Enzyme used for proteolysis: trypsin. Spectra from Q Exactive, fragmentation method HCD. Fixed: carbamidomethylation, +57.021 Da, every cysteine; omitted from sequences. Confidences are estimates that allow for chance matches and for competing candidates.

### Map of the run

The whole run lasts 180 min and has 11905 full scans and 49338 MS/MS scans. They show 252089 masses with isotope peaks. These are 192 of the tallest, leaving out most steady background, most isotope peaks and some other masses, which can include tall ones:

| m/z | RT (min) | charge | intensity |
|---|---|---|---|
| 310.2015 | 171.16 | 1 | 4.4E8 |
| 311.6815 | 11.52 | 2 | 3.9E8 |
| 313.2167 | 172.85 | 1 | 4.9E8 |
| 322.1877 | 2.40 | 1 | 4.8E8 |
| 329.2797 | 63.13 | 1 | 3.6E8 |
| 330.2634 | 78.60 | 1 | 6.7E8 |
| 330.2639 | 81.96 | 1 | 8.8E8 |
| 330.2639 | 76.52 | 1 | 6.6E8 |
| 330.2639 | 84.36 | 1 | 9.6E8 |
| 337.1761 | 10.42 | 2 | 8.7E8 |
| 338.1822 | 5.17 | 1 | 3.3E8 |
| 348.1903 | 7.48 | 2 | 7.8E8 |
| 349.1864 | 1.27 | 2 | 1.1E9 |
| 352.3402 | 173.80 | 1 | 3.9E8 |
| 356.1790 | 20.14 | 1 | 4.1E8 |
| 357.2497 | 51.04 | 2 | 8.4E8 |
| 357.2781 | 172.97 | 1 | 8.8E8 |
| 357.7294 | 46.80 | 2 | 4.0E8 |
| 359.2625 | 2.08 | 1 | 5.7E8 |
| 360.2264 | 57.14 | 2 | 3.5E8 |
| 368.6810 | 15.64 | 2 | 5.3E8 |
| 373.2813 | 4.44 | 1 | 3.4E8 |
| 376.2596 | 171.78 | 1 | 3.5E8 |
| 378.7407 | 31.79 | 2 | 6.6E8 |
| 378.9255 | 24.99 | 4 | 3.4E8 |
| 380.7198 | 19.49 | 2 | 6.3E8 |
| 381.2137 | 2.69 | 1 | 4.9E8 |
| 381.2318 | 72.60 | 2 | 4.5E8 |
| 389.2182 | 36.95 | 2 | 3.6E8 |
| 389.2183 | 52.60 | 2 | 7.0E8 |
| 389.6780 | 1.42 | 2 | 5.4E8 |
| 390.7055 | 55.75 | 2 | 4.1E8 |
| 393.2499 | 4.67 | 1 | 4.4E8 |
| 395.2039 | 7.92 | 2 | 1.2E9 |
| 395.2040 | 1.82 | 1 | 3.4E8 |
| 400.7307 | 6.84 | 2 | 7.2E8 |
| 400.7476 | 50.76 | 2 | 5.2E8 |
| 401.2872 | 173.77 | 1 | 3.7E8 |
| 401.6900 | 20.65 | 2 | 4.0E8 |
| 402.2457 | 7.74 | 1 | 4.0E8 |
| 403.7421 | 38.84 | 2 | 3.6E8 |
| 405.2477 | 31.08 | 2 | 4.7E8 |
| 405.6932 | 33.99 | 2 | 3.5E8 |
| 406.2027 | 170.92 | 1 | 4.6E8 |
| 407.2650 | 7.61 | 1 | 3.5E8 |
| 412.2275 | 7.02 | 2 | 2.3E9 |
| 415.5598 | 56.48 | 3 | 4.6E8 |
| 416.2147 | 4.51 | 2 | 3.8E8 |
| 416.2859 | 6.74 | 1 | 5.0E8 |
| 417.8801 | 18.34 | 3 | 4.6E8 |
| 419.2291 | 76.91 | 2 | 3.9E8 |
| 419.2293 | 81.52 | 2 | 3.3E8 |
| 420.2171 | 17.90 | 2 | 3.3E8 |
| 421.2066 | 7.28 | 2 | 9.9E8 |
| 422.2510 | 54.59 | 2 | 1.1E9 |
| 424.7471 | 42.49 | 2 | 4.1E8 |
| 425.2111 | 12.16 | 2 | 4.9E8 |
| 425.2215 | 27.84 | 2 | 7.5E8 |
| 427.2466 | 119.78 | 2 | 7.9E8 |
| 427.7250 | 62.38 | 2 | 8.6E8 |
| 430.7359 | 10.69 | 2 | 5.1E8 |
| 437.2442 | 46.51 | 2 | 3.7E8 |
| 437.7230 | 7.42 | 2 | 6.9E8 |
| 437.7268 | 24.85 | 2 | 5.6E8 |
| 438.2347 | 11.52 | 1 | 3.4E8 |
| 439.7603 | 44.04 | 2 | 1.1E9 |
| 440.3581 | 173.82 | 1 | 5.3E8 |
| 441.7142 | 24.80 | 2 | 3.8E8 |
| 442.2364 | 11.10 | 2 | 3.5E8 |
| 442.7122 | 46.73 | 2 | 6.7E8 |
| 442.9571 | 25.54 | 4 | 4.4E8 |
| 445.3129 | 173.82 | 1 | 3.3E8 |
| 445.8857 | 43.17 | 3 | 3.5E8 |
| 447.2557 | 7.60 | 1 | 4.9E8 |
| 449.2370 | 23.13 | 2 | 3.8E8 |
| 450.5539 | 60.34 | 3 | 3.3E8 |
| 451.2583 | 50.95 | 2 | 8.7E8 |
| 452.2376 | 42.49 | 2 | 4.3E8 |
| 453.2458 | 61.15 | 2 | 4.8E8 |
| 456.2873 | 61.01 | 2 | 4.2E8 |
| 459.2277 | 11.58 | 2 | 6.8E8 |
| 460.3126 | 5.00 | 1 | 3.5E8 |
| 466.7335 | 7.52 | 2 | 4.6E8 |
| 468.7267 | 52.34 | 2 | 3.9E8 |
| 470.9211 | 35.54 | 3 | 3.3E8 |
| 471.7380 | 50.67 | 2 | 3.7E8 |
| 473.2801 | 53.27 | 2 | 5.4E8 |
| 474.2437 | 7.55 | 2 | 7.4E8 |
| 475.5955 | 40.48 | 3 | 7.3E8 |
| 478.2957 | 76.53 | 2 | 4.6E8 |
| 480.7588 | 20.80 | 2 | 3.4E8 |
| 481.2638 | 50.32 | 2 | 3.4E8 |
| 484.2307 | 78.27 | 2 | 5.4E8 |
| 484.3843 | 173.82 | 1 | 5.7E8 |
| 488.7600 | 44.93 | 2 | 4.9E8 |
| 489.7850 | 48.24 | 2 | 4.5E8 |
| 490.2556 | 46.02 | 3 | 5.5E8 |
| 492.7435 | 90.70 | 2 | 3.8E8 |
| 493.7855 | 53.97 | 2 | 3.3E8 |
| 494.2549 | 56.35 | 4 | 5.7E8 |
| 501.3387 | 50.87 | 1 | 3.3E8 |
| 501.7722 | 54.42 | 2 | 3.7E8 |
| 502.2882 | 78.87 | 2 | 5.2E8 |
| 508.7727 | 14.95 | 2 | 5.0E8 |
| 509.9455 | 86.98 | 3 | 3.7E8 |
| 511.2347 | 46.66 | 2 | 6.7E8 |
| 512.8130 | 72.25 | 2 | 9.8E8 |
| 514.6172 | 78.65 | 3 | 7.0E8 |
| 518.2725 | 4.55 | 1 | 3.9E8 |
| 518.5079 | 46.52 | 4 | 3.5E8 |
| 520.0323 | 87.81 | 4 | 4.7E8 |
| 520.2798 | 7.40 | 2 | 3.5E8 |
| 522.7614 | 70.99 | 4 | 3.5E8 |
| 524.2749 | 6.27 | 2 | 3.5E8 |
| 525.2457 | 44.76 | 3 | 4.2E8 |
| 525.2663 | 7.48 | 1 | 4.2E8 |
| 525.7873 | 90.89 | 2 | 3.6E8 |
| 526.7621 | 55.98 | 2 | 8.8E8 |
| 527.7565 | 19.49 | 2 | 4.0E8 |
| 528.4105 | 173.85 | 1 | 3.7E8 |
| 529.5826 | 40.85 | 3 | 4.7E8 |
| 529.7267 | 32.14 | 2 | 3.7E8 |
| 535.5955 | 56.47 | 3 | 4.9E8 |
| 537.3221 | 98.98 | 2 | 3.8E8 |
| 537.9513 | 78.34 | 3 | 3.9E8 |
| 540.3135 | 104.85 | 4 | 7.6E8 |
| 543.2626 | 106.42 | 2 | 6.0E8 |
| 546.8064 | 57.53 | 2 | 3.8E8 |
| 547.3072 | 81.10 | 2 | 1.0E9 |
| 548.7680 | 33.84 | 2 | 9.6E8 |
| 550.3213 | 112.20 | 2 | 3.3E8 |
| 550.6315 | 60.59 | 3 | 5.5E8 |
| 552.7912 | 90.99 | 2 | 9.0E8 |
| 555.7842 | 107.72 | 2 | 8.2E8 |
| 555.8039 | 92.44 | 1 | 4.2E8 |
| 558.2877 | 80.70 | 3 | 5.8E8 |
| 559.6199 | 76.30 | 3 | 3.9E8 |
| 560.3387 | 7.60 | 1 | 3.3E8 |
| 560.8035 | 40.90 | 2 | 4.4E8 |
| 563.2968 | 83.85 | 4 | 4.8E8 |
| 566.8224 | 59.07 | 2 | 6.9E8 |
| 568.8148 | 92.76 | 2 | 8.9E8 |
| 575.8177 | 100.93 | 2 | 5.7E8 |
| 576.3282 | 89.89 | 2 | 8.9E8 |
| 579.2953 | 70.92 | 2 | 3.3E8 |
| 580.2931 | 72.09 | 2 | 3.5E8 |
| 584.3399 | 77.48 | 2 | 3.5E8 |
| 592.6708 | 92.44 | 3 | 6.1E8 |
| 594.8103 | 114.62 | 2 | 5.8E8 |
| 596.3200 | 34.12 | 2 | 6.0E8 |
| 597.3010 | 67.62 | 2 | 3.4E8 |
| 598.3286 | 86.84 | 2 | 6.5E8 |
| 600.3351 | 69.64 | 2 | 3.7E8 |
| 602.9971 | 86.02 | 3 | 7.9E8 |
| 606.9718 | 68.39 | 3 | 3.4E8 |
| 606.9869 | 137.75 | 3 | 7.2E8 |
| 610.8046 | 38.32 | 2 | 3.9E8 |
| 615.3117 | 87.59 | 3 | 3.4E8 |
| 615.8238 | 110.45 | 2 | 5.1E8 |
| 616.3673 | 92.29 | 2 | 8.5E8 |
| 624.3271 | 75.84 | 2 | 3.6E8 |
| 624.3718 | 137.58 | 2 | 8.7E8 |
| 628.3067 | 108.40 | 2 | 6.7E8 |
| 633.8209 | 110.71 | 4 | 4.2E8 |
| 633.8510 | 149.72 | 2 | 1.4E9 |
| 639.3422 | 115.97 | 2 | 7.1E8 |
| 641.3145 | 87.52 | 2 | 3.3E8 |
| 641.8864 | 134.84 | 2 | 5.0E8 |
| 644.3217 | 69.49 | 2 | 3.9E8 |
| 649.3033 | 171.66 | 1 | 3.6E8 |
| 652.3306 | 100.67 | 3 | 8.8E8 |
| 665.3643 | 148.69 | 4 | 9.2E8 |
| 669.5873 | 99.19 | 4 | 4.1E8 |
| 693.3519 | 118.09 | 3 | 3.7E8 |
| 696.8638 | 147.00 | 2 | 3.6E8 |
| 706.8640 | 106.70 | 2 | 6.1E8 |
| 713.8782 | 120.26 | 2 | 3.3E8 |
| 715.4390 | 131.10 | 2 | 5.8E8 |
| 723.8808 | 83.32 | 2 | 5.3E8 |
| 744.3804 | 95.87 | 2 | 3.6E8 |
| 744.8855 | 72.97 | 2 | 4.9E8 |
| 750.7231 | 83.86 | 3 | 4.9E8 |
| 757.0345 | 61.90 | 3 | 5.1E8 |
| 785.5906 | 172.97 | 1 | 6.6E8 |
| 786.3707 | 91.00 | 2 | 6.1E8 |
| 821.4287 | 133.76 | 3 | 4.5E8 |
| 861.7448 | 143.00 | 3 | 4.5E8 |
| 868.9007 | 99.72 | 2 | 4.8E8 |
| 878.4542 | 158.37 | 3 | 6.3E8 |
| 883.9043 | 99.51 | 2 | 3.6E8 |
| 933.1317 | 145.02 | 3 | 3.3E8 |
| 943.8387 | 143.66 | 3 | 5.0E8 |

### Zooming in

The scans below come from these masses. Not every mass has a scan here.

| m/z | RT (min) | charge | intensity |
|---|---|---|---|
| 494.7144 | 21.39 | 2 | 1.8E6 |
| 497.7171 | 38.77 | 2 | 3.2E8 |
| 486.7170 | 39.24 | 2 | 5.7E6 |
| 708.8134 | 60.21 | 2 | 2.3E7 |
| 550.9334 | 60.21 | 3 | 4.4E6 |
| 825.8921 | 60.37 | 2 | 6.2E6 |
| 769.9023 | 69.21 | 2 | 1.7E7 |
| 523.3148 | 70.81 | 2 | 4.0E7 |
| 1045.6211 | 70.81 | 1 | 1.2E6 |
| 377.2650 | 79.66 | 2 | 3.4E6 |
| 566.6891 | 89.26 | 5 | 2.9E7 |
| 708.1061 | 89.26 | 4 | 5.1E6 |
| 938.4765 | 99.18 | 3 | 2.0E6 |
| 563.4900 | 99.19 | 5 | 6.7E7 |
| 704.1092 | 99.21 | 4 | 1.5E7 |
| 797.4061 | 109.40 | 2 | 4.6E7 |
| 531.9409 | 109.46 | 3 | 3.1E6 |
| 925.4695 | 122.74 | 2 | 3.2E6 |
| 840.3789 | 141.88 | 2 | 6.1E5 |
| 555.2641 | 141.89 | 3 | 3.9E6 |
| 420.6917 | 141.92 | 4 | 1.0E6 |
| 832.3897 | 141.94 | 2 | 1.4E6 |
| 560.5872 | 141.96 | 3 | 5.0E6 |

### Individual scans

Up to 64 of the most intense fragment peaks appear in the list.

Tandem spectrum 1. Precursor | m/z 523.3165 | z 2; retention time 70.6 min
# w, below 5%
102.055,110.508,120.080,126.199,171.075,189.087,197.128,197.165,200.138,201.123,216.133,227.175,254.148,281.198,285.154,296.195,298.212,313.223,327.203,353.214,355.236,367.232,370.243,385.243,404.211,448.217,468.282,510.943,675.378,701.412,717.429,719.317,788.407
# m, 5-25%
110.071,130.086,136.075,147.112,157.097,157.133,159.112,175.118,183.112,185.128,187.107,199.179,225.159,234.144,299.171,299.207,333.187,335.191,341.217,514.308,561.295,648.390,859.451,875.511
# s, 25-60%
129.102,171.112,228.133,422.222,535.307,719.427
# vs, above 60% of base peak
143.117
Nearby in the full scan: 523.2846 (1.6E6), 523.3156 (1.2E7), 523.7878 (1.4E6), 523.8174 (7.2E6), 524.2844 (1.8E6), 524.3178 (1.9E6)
Matches:
  GLGVAIISTSK [confident, 99%]
Peak annotations: 129.102 y1-H2O, 130.086 y1-NH3, 143.117 a2, 147.112 y1, 157.097 internal-GV, 157.133 internal-AI-CO, 171.075 internal-ST-H2O, 171.112 b2, 183.112 internal-IS-H2O, 185.128 internal-AI, 189.087 internal-ST, 199.179 internal-II-CO, 200.138 a3, 201.123 internal-IS, 216.133 y2-H2O, 227.175 internal-II, 228.133 b3, 234.144 y2, 298.212 internal-AII, 299.207 a4, 327.203 b4, 335.191 y3, 341.217 internal-LGVA, 385.243 internal-AIIS, 404.211 y4-H2O, 422.222 y4, 514.308 precursor-H2O^2+, 535.307 y5, 648.390 y6, 701.412 y7-H2O, 719.427 y7, 875.511 y9

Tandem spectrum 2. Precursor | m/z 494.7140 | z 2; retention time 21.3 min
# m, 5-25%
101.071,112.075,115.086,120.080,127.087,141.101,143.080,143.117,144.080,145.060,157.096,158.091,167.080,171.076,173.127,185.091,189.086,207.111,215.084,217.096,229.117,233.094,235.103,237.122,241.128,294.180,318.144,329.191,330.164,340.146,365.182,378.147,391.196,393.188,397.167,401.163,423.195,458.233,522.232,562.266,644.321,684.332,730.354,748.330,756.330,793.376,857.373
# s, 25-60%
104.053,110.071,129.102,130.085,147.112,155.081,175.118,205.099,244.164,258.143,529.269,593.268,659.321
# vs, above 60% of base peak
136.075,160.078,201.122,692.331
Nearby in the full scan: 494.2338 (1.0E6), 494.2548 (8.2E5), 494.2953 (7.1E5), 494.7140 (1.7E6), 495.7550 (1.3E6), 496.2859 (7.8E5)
Matches:
  MTYAEAM[Oxidation]R [confident, 99%]
Peak annotations: 104.053 M immonium, 136.075 Y immonium, 158.091 y1-NH3, 175.118 y1, 205.099 a2, 215.084 b2-H2O, 233.094 b2, 329.191 y3-CH4SO, 378.147 b3-H2O, 393.188 y3, 458.233 y4-CH4SO, 522.232 y4, 529.269 y5-CH4SO, 593.268 y5, 692.331 y6-CH4SO, 756.330 y6, 793.376 y7-CH4SO, 857.373 y7

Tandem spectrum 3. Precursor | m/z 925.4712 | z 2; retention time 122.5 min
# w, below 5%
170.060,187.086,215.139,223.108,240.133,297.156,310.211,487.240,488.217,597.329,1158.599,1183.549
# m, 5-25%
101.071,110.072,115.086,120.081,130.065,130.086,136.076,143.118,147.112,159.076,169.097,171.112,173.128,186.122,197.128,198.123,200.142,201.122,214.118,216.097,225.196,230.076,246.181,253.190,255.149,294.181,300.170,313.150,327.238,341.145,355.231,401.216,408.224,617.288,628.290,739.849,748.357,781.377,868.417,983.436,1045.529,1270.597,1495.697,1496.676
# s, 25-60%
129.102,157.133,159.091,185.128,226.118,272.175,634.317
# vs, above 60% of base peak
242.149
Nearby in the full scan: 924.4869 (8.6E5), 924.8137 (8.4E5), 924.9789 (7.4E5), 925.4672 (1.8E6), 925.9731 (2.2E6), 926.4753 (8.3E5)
Matches:
  ALGLPQSSLDSFPENFK [confident, 99%]
Peak annotations: 101.071 Q immonium, 120.081 F immonium, 129.102 y1-H2O, 130.086 y1-NH3, 143.118 internal-LG-CO, 147.112 y1, 157.133 a2, 171.112 internal-LG, 173.128 internal-SL-CO, 185.128 b2, 198.123 internal-PQ-CO, 201.122 internal-SL, 216.097 internal-QS, 226.118 internal-PQ, 242.149 b3, 294.181 y2, 313.150 internal-PQS, 327.238 a4, 341.145 internal-PEN, 355.231 b4, 408.224 y3, 617.288 y5-NH3, 628.290 internal-PQSSLD, 634.317 y5, 739.849 y13-NH3^2+, 748.357 y13^2+, 781.377 y6, 868.417 y7, 983.436 y8, 1183.549 y10, 1270.597 y11, 1495.697 y13

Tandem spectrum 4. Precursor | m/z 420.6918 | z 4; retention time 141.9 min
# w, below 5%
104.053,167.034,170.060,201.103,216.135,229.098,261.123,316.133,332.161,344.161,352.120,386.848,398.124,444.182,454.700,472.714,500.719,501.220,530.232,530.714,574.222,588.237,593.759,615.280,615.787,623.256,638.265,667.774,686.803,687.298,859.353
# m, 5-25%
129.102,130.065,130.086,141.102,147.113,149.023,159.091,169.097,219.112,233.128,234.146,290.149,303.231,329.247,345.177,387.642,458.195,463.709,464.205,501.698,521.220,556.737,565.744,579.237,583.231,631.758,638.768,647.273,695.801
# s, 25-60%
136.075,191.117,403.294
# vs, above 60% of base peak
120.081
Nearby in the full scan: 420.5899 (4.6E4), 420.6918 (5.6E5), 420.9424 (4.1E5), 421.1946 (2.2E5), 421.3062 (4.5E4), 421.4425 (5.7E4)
Matches:
  AFAPYADLIWMESK with a calcium ion in place of two protons (+37.947 Da) (unlocalised) [probable, 90%]
Peak annotations: 104.053 M immonium, 120.081 F immonium, 129.102 y1-H2O, 130.086 y1-NH3, 136.075 Y immonium, 141.102 internal-AP-CO, 147.113 y1, 159.091 W immonium, 169.097 internal-AP, 191.117 a2, 201.103 b2-H2O, 216.135 y2-H2O, 219.112 b2, 233.128 internal-PY-CO, 234.146 y2, 261.123 internal-PY, 290.149 b3, 332.161 internal-APY, 345.177 y3-H2O, 521.220 y8-H2O^2+, 530.232 y8^2+, 556.737 y9-H2O^2+, 565.744 y9^2+, 638.265 y10-H2O^2+, 638.768 y10-NH3^2+, 647.273 y10^2+, 686.803 y11-H2O^2+, 687.298 y11-NH3^2+, 695.801 y11^2+

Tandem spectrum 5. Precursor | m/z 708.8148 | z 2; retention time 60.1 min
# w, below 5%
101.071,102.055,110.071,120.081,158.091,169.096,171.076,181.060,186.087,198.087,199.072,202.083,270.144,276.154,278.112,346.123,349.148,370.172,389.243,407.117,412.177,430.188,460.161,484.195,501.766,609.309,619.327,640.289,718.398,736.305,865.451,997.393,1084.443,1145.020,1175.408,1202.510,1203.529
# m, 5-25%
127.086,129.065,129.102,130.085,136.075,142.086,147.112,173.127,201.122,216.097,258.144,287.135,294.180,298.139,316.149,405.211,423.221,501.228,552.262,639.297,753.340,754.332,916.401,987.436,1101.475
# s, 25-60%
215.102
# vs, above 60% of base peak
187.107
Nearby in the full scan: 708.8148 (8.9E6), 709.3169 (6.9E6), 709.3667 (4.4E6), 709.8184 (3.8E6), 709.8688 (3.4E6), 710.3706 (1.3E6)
Matches:
  DVTNAYNSEEFK [confident, 99%]
Peak annotations: 102.055 E immonium, 120.081 F immonium, 129.102 y1-H2O, 130.085 y1-NH3, 136.075 Y immonium, 147.112 y1, 158.091 internal-NA-CO, 173.127 internal-VT-CO, 186.087 internal-NA, 187.107 a2, 198.087 internal-TN-H2O, 201.122 internal-VT, 202.083 internal-NS, 215.102 b2, 216.097 internal-TN, 278.112 internal-YN, 287.135 internal-TNA, 294.180 y2, 298.139 b3-H2O, 316.149 b3, 346.123 internal-SEE, 349.148 internal-NAY, 405.211 y3-H2O, 412.177 b4-H2O, 423.221 y3, 430.188 b4, 484.195 b5-NH3, 501.228 b5, 552.262 y4, 639.297 y5, 736.305 y6-NH3, 753.340 y6, 916.401 y7, 987.436 y8, 1084.443 y9-NH3, 1101.475 y9, 1202.510 y10

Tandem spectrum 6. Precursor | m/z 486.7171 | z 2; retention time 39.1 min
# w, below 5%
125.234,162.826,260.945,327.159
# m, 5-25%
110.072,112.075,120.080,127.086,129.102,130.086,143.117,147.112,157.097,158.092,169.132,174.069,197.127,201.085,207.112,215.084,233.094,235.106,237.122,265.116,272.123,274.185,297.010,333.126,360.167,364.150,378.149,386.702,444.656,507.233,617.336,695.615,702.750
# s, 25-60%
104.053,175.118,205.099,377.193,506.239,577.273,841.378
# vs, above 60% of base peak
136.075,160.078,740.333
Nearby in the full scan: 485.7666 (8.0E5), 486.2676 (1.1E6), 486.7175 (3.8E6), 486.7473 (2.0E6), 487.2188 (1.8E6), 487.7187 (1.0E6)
Compared with scan 2, this peptide measures about 15.99 Da lighter. Recurring here: that scan's b2 and y1. Shifted by that mass: that scan's y3 to 377.193, y4 to 506.239, y5 to 577.273, y6 to 740.333, y7 to 841.378.
Matches:
  MTYAEAMR [confident, 99%]
Peak annotations: 104.053 M immonium, 136.075 Y immonium, 158.092 y1-NH3, 175.118 y1, 201.085 internal-AE, 205.099 a2, 207.112 internal-YA-CO, 215.084 b2-H2O, 233.094 b2, 235.106 internal-YA, 237.122 internal-TY-CO, 265.116 internal-TY, 272.123 internal-AEA, 360.167 y3-NH3, 364.150 internal-YAE, 377.193 y3, 378.149 b3-H2O, 506.239 y4, 577.273 y5, 740.333 y6, 841.378 y7

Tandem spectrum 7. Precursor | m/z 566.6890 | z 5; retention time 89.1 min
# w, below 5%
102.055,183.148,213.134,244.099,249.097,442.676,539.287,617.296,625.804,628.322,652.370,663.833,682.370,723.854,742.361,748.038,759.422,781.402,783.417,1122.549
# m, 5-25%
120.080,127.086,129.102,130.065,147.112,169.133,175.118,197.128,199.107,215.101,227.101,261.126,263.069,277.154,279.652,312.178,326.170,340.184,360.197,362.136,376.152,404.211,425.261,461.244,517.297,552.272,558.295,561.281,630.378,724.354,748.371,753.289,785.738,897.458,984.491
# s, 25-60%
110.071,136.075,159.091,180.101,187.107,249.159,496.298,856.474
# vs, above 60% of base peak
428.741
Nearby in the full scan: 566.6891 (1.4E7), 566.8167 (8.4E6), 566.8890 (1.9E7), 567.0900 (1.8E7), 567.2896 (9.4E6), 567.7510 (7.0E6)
Matches:
  IM[Oxidation]DVLGRPIDEAGPVEHSNTWAIHR [confident, 99%]
Peak annotations: 102.055 E immonium, 110.071 H immonium, 159.091 W immonium, 175.118 y1, 197.128 b2-CH4SO, 213.134 y3^2+, 261.126 b2, 312.178 y2, 326.170 internal-PID, 362.136 internal-M[Oxidation]DV, 376.152 b3, 425.261 y3, 496.298 y4, 552.272 y9-H2O^2+, 561.281 y9^2+, 617.296 y10-NH3^2+, 625.804 y10^2+, 628.322 b11^2+, 663.833 b12^2+, 682.370 y5, 723.854 y12^2+, 724.354 y12^2+ isotope, 748.038 y20^3+, 748.371 y20^3+ isotope, 781.402 b15-H2O^2+, 783.417 y6, 785.738 y21^3+, 897.458 y7, 984.491 y8
Looks chimeric with: YLPELLAGEK/2 at m/z 566.82, with 147.112 y1, 277.154 b2, 404.211 y4, 517.297 y5, 630.378 y6, 759.422 y7, 856.474 y8

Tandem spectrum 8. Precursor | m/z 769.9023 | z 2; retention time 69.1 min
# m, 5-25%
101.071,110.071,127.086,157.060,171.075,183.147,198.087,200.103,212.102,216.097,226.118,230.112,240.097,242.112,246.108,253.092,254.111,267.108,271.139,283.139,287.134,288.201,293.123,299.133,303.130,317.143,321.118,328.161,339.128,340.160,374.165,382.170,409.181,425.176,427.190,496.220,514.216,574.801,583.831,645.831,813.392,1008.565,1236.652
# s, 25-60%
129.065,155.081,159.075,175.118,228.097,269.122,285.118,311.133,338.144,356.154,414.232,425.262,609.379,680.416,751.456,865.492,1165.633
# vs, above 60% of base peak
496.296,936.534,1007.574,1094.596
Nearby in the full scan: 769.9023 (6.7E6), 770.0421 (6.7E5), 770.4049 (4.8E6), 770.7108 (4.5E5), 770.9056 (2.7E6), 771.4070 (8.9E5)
Matches:
  GASSAASAANAAIAHIR [confident, 99%]
Peak annotations: 101.071 a2, 110.071 H immonium, 129.065 b2, 159.075 internal-AS, 175.118 y1, 198.087 b3-H2O, 212.102 internal-SAA-H2O, 216.097 b3, 228.097 internal-ASS-H2O, 230.112 internal-SAA, 246.108 internal-ASS, 285.118 b4-H2O, 288.201 y2, 303.130 b4, 317.143 internal-ASSA, 328.161 internal-AANA, 356.154 b5-H2O, 374.165 b5, 425.262 y3, 427.190 b6-H2O, 496.296 y4, 514.216 b7-H2O, 574.801 y12-NH3^2+, 609.379 y5, 680.416 y6, 751.456 y7, 865.492 y8, 936.534 y9, 1007.574 y10, 1094.596 y11, 1165.633 y12

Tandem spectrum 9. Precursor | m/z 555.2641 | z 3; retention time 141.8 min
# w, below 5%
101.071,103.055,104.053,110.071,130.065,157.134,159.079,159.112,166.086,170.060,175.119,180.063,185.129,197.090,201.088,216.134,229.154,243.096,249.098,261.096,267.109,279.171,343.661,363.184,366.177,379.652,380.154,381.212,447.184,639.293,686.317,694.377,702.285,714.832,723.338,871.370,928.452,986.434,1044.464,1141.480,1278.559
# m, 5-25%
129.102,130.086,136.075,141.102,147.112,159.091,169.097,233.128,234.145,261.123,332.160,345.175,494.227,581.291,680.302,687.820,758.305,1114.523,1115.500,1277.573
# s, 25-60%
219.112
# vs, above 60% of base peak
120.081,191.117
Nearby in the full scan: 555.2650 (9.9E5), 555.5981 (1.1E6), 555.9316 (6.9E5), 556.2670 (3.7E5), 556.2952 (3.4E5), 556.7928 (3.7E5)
Against scan 4, this peptide measures about 15.97 Da lighter. The peaks in common include that scan's b2, y1 and y2. Shifted by that mass, divided by the ion's charge: scan 4's y10^2+ to 639.293, y11^2+ to 687.820.
Matches:
  AFAPYADLIWMESK and a sodium ion in place of a proton (+21.982 Da), position not fixed by the fragments [probable, 90%]
Peak annotations: 104.053 M immonium, 120.081 F immonium, 129.102 y1-H2O, 130.086 y1-NH3, 136.075 Y immonium, 141.102 internal-AP-CO, 147.112 y1, 159.091 W immonium, 169.097 internal-AP, 191.117 a2, 216.134 y2-H2O, 219.112 b2, 233.128 internal-PY-CO, 234.145 y2, 261.123 internal-PY, 332.160 internal-APY, 345.175 y3-H2O, 363.184 y3, 494.227 y4, 639.293 y10^2+, 680.302 y5, 687.820 y11^2+, 714.832 y12-NH3^2+, 723.338 y12^2+, 758.305 b7, 1114.523 y9, 1277.573 y10

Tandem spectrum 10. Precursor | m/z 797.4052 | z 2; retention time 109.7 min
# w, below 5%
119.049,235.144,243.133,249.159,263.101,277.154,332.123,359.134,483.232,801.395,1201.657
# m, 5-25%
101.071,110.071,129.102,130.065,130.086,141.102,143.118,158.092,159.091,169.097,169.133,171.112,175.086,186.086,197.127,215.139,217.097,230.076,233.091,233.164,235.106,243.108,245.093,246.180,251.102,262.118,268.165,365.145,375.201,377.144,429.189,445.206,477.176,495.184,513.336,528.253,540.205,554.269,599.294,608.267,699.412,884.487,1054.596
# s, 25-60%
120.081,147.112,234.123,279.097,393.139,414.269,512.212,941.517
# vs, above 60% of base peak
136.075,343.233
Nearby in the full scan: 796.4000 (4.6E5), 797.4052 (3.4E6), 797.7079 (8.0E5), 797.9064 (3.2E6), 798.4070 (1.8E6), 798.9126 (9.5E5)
Matches:
  YDNFIGGQWVAPVK [confident, 99%]
Peak annotations: 101.071 Q immonium, 120.081 F immonium, 129.102 y1-H2O, 130.086 y1-NH3, 136.075 Y immonium, 141.102 internal-AP-CO, 143.118 internal-IG-CO, 147.112 y1, 158.092 internal-GQ-CO, 159.091 W immonium, 169.097 internal-AP, 169.133 internal-PV-CO, 171.112 internal-IG, 186.086 internal-GQ, 197.127 internal-PV, 230.076 internal-DN, 234.123 internal-NF-CO, 243.108 internal-GGQ, 246.180 y2, 251.102 a2, 262.118 internal-NF, 268.165 internal-VAP, 279.097 b2, 343.233 y3, 365.145 a3, 375.201 internal-NFI, 377.144 internal-DNF, 393.139 b3, 414.269 y4, 429.189 internal-GGQW, 512.212 a4, 513.336 y5, 540.205 b4, 699.412 y6, 884.487 y8, 941.517 y9, 1054.596 y10, 1201.657 y11

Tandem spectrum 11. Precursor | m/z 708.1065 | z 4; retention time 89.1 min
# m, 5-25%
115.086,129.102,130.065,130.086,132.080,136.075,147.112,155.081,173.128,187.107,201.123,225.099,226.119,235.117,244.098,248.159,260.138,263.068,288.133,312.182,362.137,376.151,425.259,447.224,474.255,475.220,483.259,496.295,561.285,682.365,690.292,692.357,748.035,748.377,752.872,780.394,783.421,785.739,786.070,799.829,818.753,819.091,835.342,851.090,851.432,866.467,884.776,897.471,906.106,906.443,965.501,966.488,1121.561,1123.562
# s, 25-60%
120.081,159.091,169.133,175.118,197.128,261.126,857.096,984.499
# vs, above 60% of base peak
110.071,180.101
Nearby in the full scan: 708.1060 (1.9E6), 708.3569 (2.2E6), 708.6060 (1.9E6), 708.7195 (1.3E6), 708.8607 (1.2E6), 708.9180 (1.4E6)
The same neutral mass as scan 7, at another charge and at about the same time. The peaks in common include that scan's y4, y5, y6, y7, y8, y9^2+, y20^3+ and y21^3+.
Matches:
  IM[Oxidation]DVLGRPIDEAGPVEHSNTWAIHR [confident, 99%]
Peak annotations: 110.071 H immonium, 155.081 internal-GP, 159.091 W immonium, 175.118 y1, 197.128 b2-CH4SO, 225.099 internal-HS, 226.119 internal-AGP, 260.138 internal-TW-CO, 261.126 b2, 263.068 internal-M[Oxidation]D, 288.133 internal-TW, 312.182 y2, 362.137 internal-M[Oxidation]DV, 376.151 b3, 425.259 y3, 447.224 a4, 475.220 b4, 496.295 y4, 561.285 y9^2+, 682.365 y5, 692.357 b13^2+, 748.035 y20^3+, 783.421 y6, 785.739 y21^3+, 786.070 y21^3+ isotope, 818.753 y22^3+, 819.091 y22^3+ isotope, 857.096 y23^3+, 897.471 y7, 906.106 y24^3+, 906.443 y24^3+ isotope, 984.499 y8, 1121.561 y9

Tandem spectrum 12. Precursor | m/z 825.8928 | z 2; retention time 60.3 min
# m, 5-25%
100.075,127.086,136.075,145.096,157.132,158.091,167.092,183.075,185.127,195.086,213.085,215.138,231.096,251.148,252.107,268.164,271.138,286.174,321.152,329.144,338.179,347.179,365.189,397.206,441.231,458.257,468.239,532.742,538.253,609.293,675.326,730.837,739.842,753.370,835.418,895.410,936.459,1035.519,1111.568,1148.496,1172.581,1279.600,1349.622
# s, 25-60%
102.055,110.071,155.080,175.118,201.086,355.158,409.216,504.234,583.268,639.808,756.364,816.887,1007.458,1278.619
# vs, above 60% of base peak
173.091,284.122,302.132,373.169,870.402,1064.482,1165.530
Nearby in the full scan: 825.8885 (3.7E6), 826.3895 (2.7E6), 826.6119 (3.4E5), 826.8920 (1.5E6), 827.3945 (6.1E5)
Matches:
  ATEALTGHNFAEAYR [confident, 99%]
Peak annotations: 102.055 E immonium, 110.071 H immonium, 136.075 Y immonium, 145.096 a2, 155.080 b2-H2O, 157.132 internal-AL-CO, 158.091 y1-NH3, 167.092 internal-GH-CO, 173.091 b2, 175.118 y1, 183.075 internal-EA-H2O, 185.127 internal-AL, 195.086 internal-GH, 201.086 internal-EA, 213.085 internal-TE-H2O, 215.138 internal-LT, 231.096 internal-TE, 252.107 internal-HN, 268.164 internal-ALT-H2O, 284.122 b3-H2O, 286.174 internal-ALT, 302.132 b3, 321.152 y2-NH3, 338.179 y2, 355.158 b4-H2O, 373.169 b4, 409.216 y3, 468.239 b5-H2O, 504.234 y8^2+, 532.742 y9^2+, 538.253 y4, 583.268 y10^2+, 609.293 y5, 639.808 y11^2+, 675.326 y12^2+, 730.837 y13-H2O^2+, 739.842 y13^2+, 756.364 y6, 816.887 precursor-H2O^2+, 870.402 y7, 895.410 b9, 1007.458 y8, 1064.482 y9, 1148.496 y10-NH3, 1165.530 y10, 1278.619 y11

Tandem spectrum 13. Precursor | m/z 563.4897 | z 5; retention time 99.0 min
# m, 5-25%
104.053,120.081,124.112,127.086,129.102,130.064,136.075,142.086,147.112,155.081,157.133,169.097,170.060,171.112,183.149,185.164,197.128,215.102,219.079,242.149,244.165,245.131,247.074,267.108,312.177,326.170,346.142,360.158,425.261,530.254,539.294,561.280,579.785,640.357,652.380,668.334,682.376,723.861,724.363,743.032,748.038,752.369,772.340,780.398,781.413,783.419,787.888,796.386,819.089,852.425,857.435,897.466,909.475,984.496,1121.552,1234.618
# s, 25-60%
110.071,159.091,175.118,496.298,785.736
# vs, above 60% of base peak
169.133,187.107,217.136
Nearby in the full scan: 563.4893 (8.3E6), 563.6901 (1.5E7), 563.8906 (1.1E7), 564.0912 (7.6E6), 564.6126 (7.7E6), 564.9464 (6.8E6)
Against scan 11, the neutral mass is about 15.98 Da lighter. The peaks in common include that scan's y5, y6, y7, y8, y9, y9^2+, y20^3+ and y21^3+. Moved by the same mass: that scan's b3 to 360.158.
Matches:
  IMDVLGRPIDEAGPVEHSNTWAIHR [confident, 99%]
Peak annotations: 104.053 M immonium, 110.071 H immonium, 127.086 internal-GP-CO, 155.081 internal-GP, 159.091 W immonium, 169.133 internal-PV-CO, 171.112 internal-LG, 175.118 y1, 187.107 internal-DV-CO, 197.128 internal-PV, 215.102 internal-DV, 217.136 a2, 219.079 internal-MD-CO, 245.131 b2, 247.074 internal-MD, 267.108 internal-EH, 312.177 y2, 326.170 internal-PID, 346.142 internal-MDV, 360.158 b3, 425.261 y3, 496.298 y4, 561.280 y9^2+, 682.376 y5, 723.861 y12^2+, 724.363 b14-NH3^2+, 748.038 y20^3+, 752.369 y13^2+, 783.419 y6, 785.736 y21^3+, 787.888 y14^2+, 897.466 y7, 984.496 y8, 1121.552 y9

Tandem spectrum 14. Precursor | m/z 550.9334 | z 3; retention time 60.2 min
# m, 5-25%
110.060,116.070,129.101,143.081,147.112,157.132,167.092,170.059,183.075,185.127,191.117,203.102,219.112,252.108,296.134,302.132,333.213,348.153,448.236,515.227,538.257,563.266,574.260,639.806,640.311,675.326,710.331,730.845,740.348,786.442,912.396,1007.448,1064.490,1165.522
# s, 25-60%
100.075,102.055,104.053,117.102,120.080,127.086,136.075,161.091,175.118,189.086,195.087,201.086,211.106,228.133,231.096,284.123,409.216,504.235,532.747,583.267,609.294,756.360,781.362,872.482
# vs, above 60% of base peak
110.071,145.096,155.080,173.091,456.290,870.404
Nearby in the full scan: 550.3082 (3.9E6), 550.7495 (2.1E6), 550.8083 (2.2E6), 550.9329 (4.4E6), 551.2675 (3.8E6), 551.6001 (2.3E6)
The same neutral mass as scan 12, at another charge and at about the same time. Recurring here: scan 12's y7, y8^2+, y9, y9^2+, y10, y10^2+, y11^2+ and y12^2+.
Matches:
  ATEALTGHNFAEAYR [confident, 99%]
Peak annotations: 102.055 E immonium, 110.071 H immonium, 120.080 F immonium, 136.075 Y immonium, 145.096 a2, 155.080 b2-H2O, 157.132 internal-AL-CO, 167.092 internal-GH-CO, 173.091 b2, 175.118 y1, 183.075 internal-EA-H2O, 185.127 internal-AL, 191.117 internal-FA-CO, 195.087 internal-GH, 201.086 internal-EA, 203.102 internal-TE-CO, 219.112 internal-FA, 231.096 internal-TE, 252.108 internal-HN, 284.123 b3-H2O, 296.134 internal-TGH, 302.132 b3, 348.153 internal-FAE, 409.216 y3, 504.235 y8^2+, 532.747 y9^2+, 538.257 y4, 574.260 y10-H2O^2+, 583.267 y10^2+, 609.294 y5, 639.806 y11^2+, 640.311 y11^2+ isotope, 675.326 y12^2+, 730.845 y13-H2O^2+, 756.360 y6, 781.362 y14-H2O^2+, 870.404 y7, 1064.490 y9, 1165.522 y10

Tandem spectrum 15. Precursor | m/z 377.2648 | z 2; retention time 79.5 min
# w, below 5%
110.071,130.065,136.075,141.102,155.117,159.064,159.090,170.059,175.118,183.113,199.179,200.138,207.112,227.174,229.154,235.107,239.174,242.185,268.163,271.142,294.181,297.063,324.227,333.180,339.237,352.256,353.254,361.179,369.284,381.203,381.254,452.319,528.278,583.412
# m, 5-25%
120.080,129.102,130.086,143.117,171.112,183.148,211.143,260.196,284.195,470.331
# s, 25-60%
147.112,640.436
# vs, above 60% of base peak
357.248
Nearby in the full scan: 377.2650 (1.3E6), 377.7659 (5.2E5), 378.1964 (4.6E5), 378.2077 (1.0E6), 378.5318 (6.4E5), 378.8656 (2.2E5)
Matches:
  IGLIPLK [confident, 99%]
Peak annotations: 129.102 y1-H2O, 130.086 y1-NH3, 143.117 a2, 147.112 y1, 171.112 b2, 183.148 internal-IP-CO, 199.179 internal-LI-CO, 211.143 internal-IP, 227.174 internal-LI, 242.185 y2-H2O, 260.196 y2, 284.195 b3, 324.227 internal-LIP, 339.237 y3-H2O, 357.248 y3, 452.319 y4-H2O, 470.331 y4, 583.412 y5, 640.436 y6

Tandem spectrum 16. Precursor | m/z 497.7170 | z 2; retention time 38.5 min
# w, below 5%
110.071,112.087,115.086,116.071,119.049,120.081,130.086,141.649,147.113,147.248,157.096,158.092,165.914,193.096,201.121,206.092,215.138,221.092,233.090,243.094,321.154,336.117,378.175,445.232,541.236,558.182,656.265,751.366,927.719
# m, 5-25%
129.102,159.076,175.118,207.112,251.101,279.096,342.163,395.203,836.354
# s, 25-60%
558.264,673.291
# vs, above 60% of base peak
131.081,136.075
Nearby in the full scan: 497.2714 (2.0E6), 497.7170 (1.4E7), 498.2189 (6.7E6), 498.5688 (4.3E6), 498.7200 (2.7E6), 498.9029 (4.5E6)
Matches:
  SAYDYGYR [probable, 95%]
Peak annotations: 112.087 R-NH3 immonium, 131.081 a2, 136.075 Y immonium, 158.092 y1-NH3, 159.076 b2, 175.118 y1, 193.096 internal-YG-CO, 221.092 internal-YG, 251.101 internal-YD-CO, 279.096 internal-YD, 321.154 y2-NH3, 336.117 internal-DYG, 378.175 y3-NH3, 395.203 y3, 541.236 y4-NH3, 558.264 y4, 656.265 y5-NH3, 673.291 y5, 836.354 y6

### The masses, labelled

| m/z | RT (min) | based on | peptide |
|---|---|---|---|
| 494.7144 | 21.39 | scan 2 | MTYAEAM[Oxidation]R |
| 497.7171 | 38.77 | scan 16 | SAYDYGYR |
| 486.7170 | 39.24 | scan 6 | MTYAEAMR |
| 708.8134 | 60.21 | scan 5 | DVTNAYNSEEFK |
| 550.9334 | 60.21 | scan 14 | ATEALTGHNFAEAYR |
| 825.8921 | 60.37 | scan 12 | ATEALTGHNFAEAYR |
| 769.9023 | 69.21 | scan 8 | GASSAASAANAAIAHIR |
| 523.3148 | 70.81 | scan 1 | GLGVAIISTSK |
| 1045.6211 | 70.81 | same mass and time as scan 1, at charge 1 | GLGVAIISTSK |
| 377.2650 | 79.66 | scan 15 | IGLIPLK |
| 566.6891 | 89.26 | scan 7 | IM[Oxidation]DVLGRPIDEAGPVEHSNTWAIHR |
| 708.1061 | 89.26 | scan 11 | IM[Oxidation]DVLGRPIDEAGPVEHSNTWAIHR |
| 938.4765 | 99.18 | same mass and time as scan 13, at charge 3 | IMDVLGRPIDEAGPVEHSNTWAIHR |
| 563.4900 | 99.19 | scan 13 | IMDVLGRPIDEAGPVEHSNTWAIHR |
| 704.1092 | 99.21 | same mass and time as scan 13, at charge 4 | IMDVLGRPIDEAGPVEHSNTWAIHR |
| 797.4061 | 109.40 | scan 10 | YDNFIGGQWVAPVK |
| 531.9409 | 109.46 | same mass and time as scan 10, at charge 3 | YDNFIGGQWVAPVK |
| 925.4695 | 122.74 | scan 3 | ALGLPQSSLDSFPENFK |
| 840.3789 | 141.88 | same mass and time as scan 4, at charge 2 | AFAPYADLIWMESK with a calcium ion in place of two protons (+37.947 Da); the site is not settled |
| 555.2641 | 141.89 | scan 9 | AFAPYADLIWMESK with a sodium ion in place of a proton (+21.982 Da) (unlocalised) |
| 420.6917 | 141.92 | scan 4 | AFAPYADLIWMESK + a calcium ion in place of two protons (+37.947 Da) (site open) |
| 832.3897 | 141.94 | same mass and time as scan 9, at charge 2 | AFAPYADLIWMESK, carrying a sodium ion in place of a proton (+21.982 Da) at an undetermined site |
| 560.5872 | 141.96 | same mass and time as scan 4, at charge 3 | AFAPYADLIWMESK + a calcium ion in place of two protons (+37.947 Da) (site open) |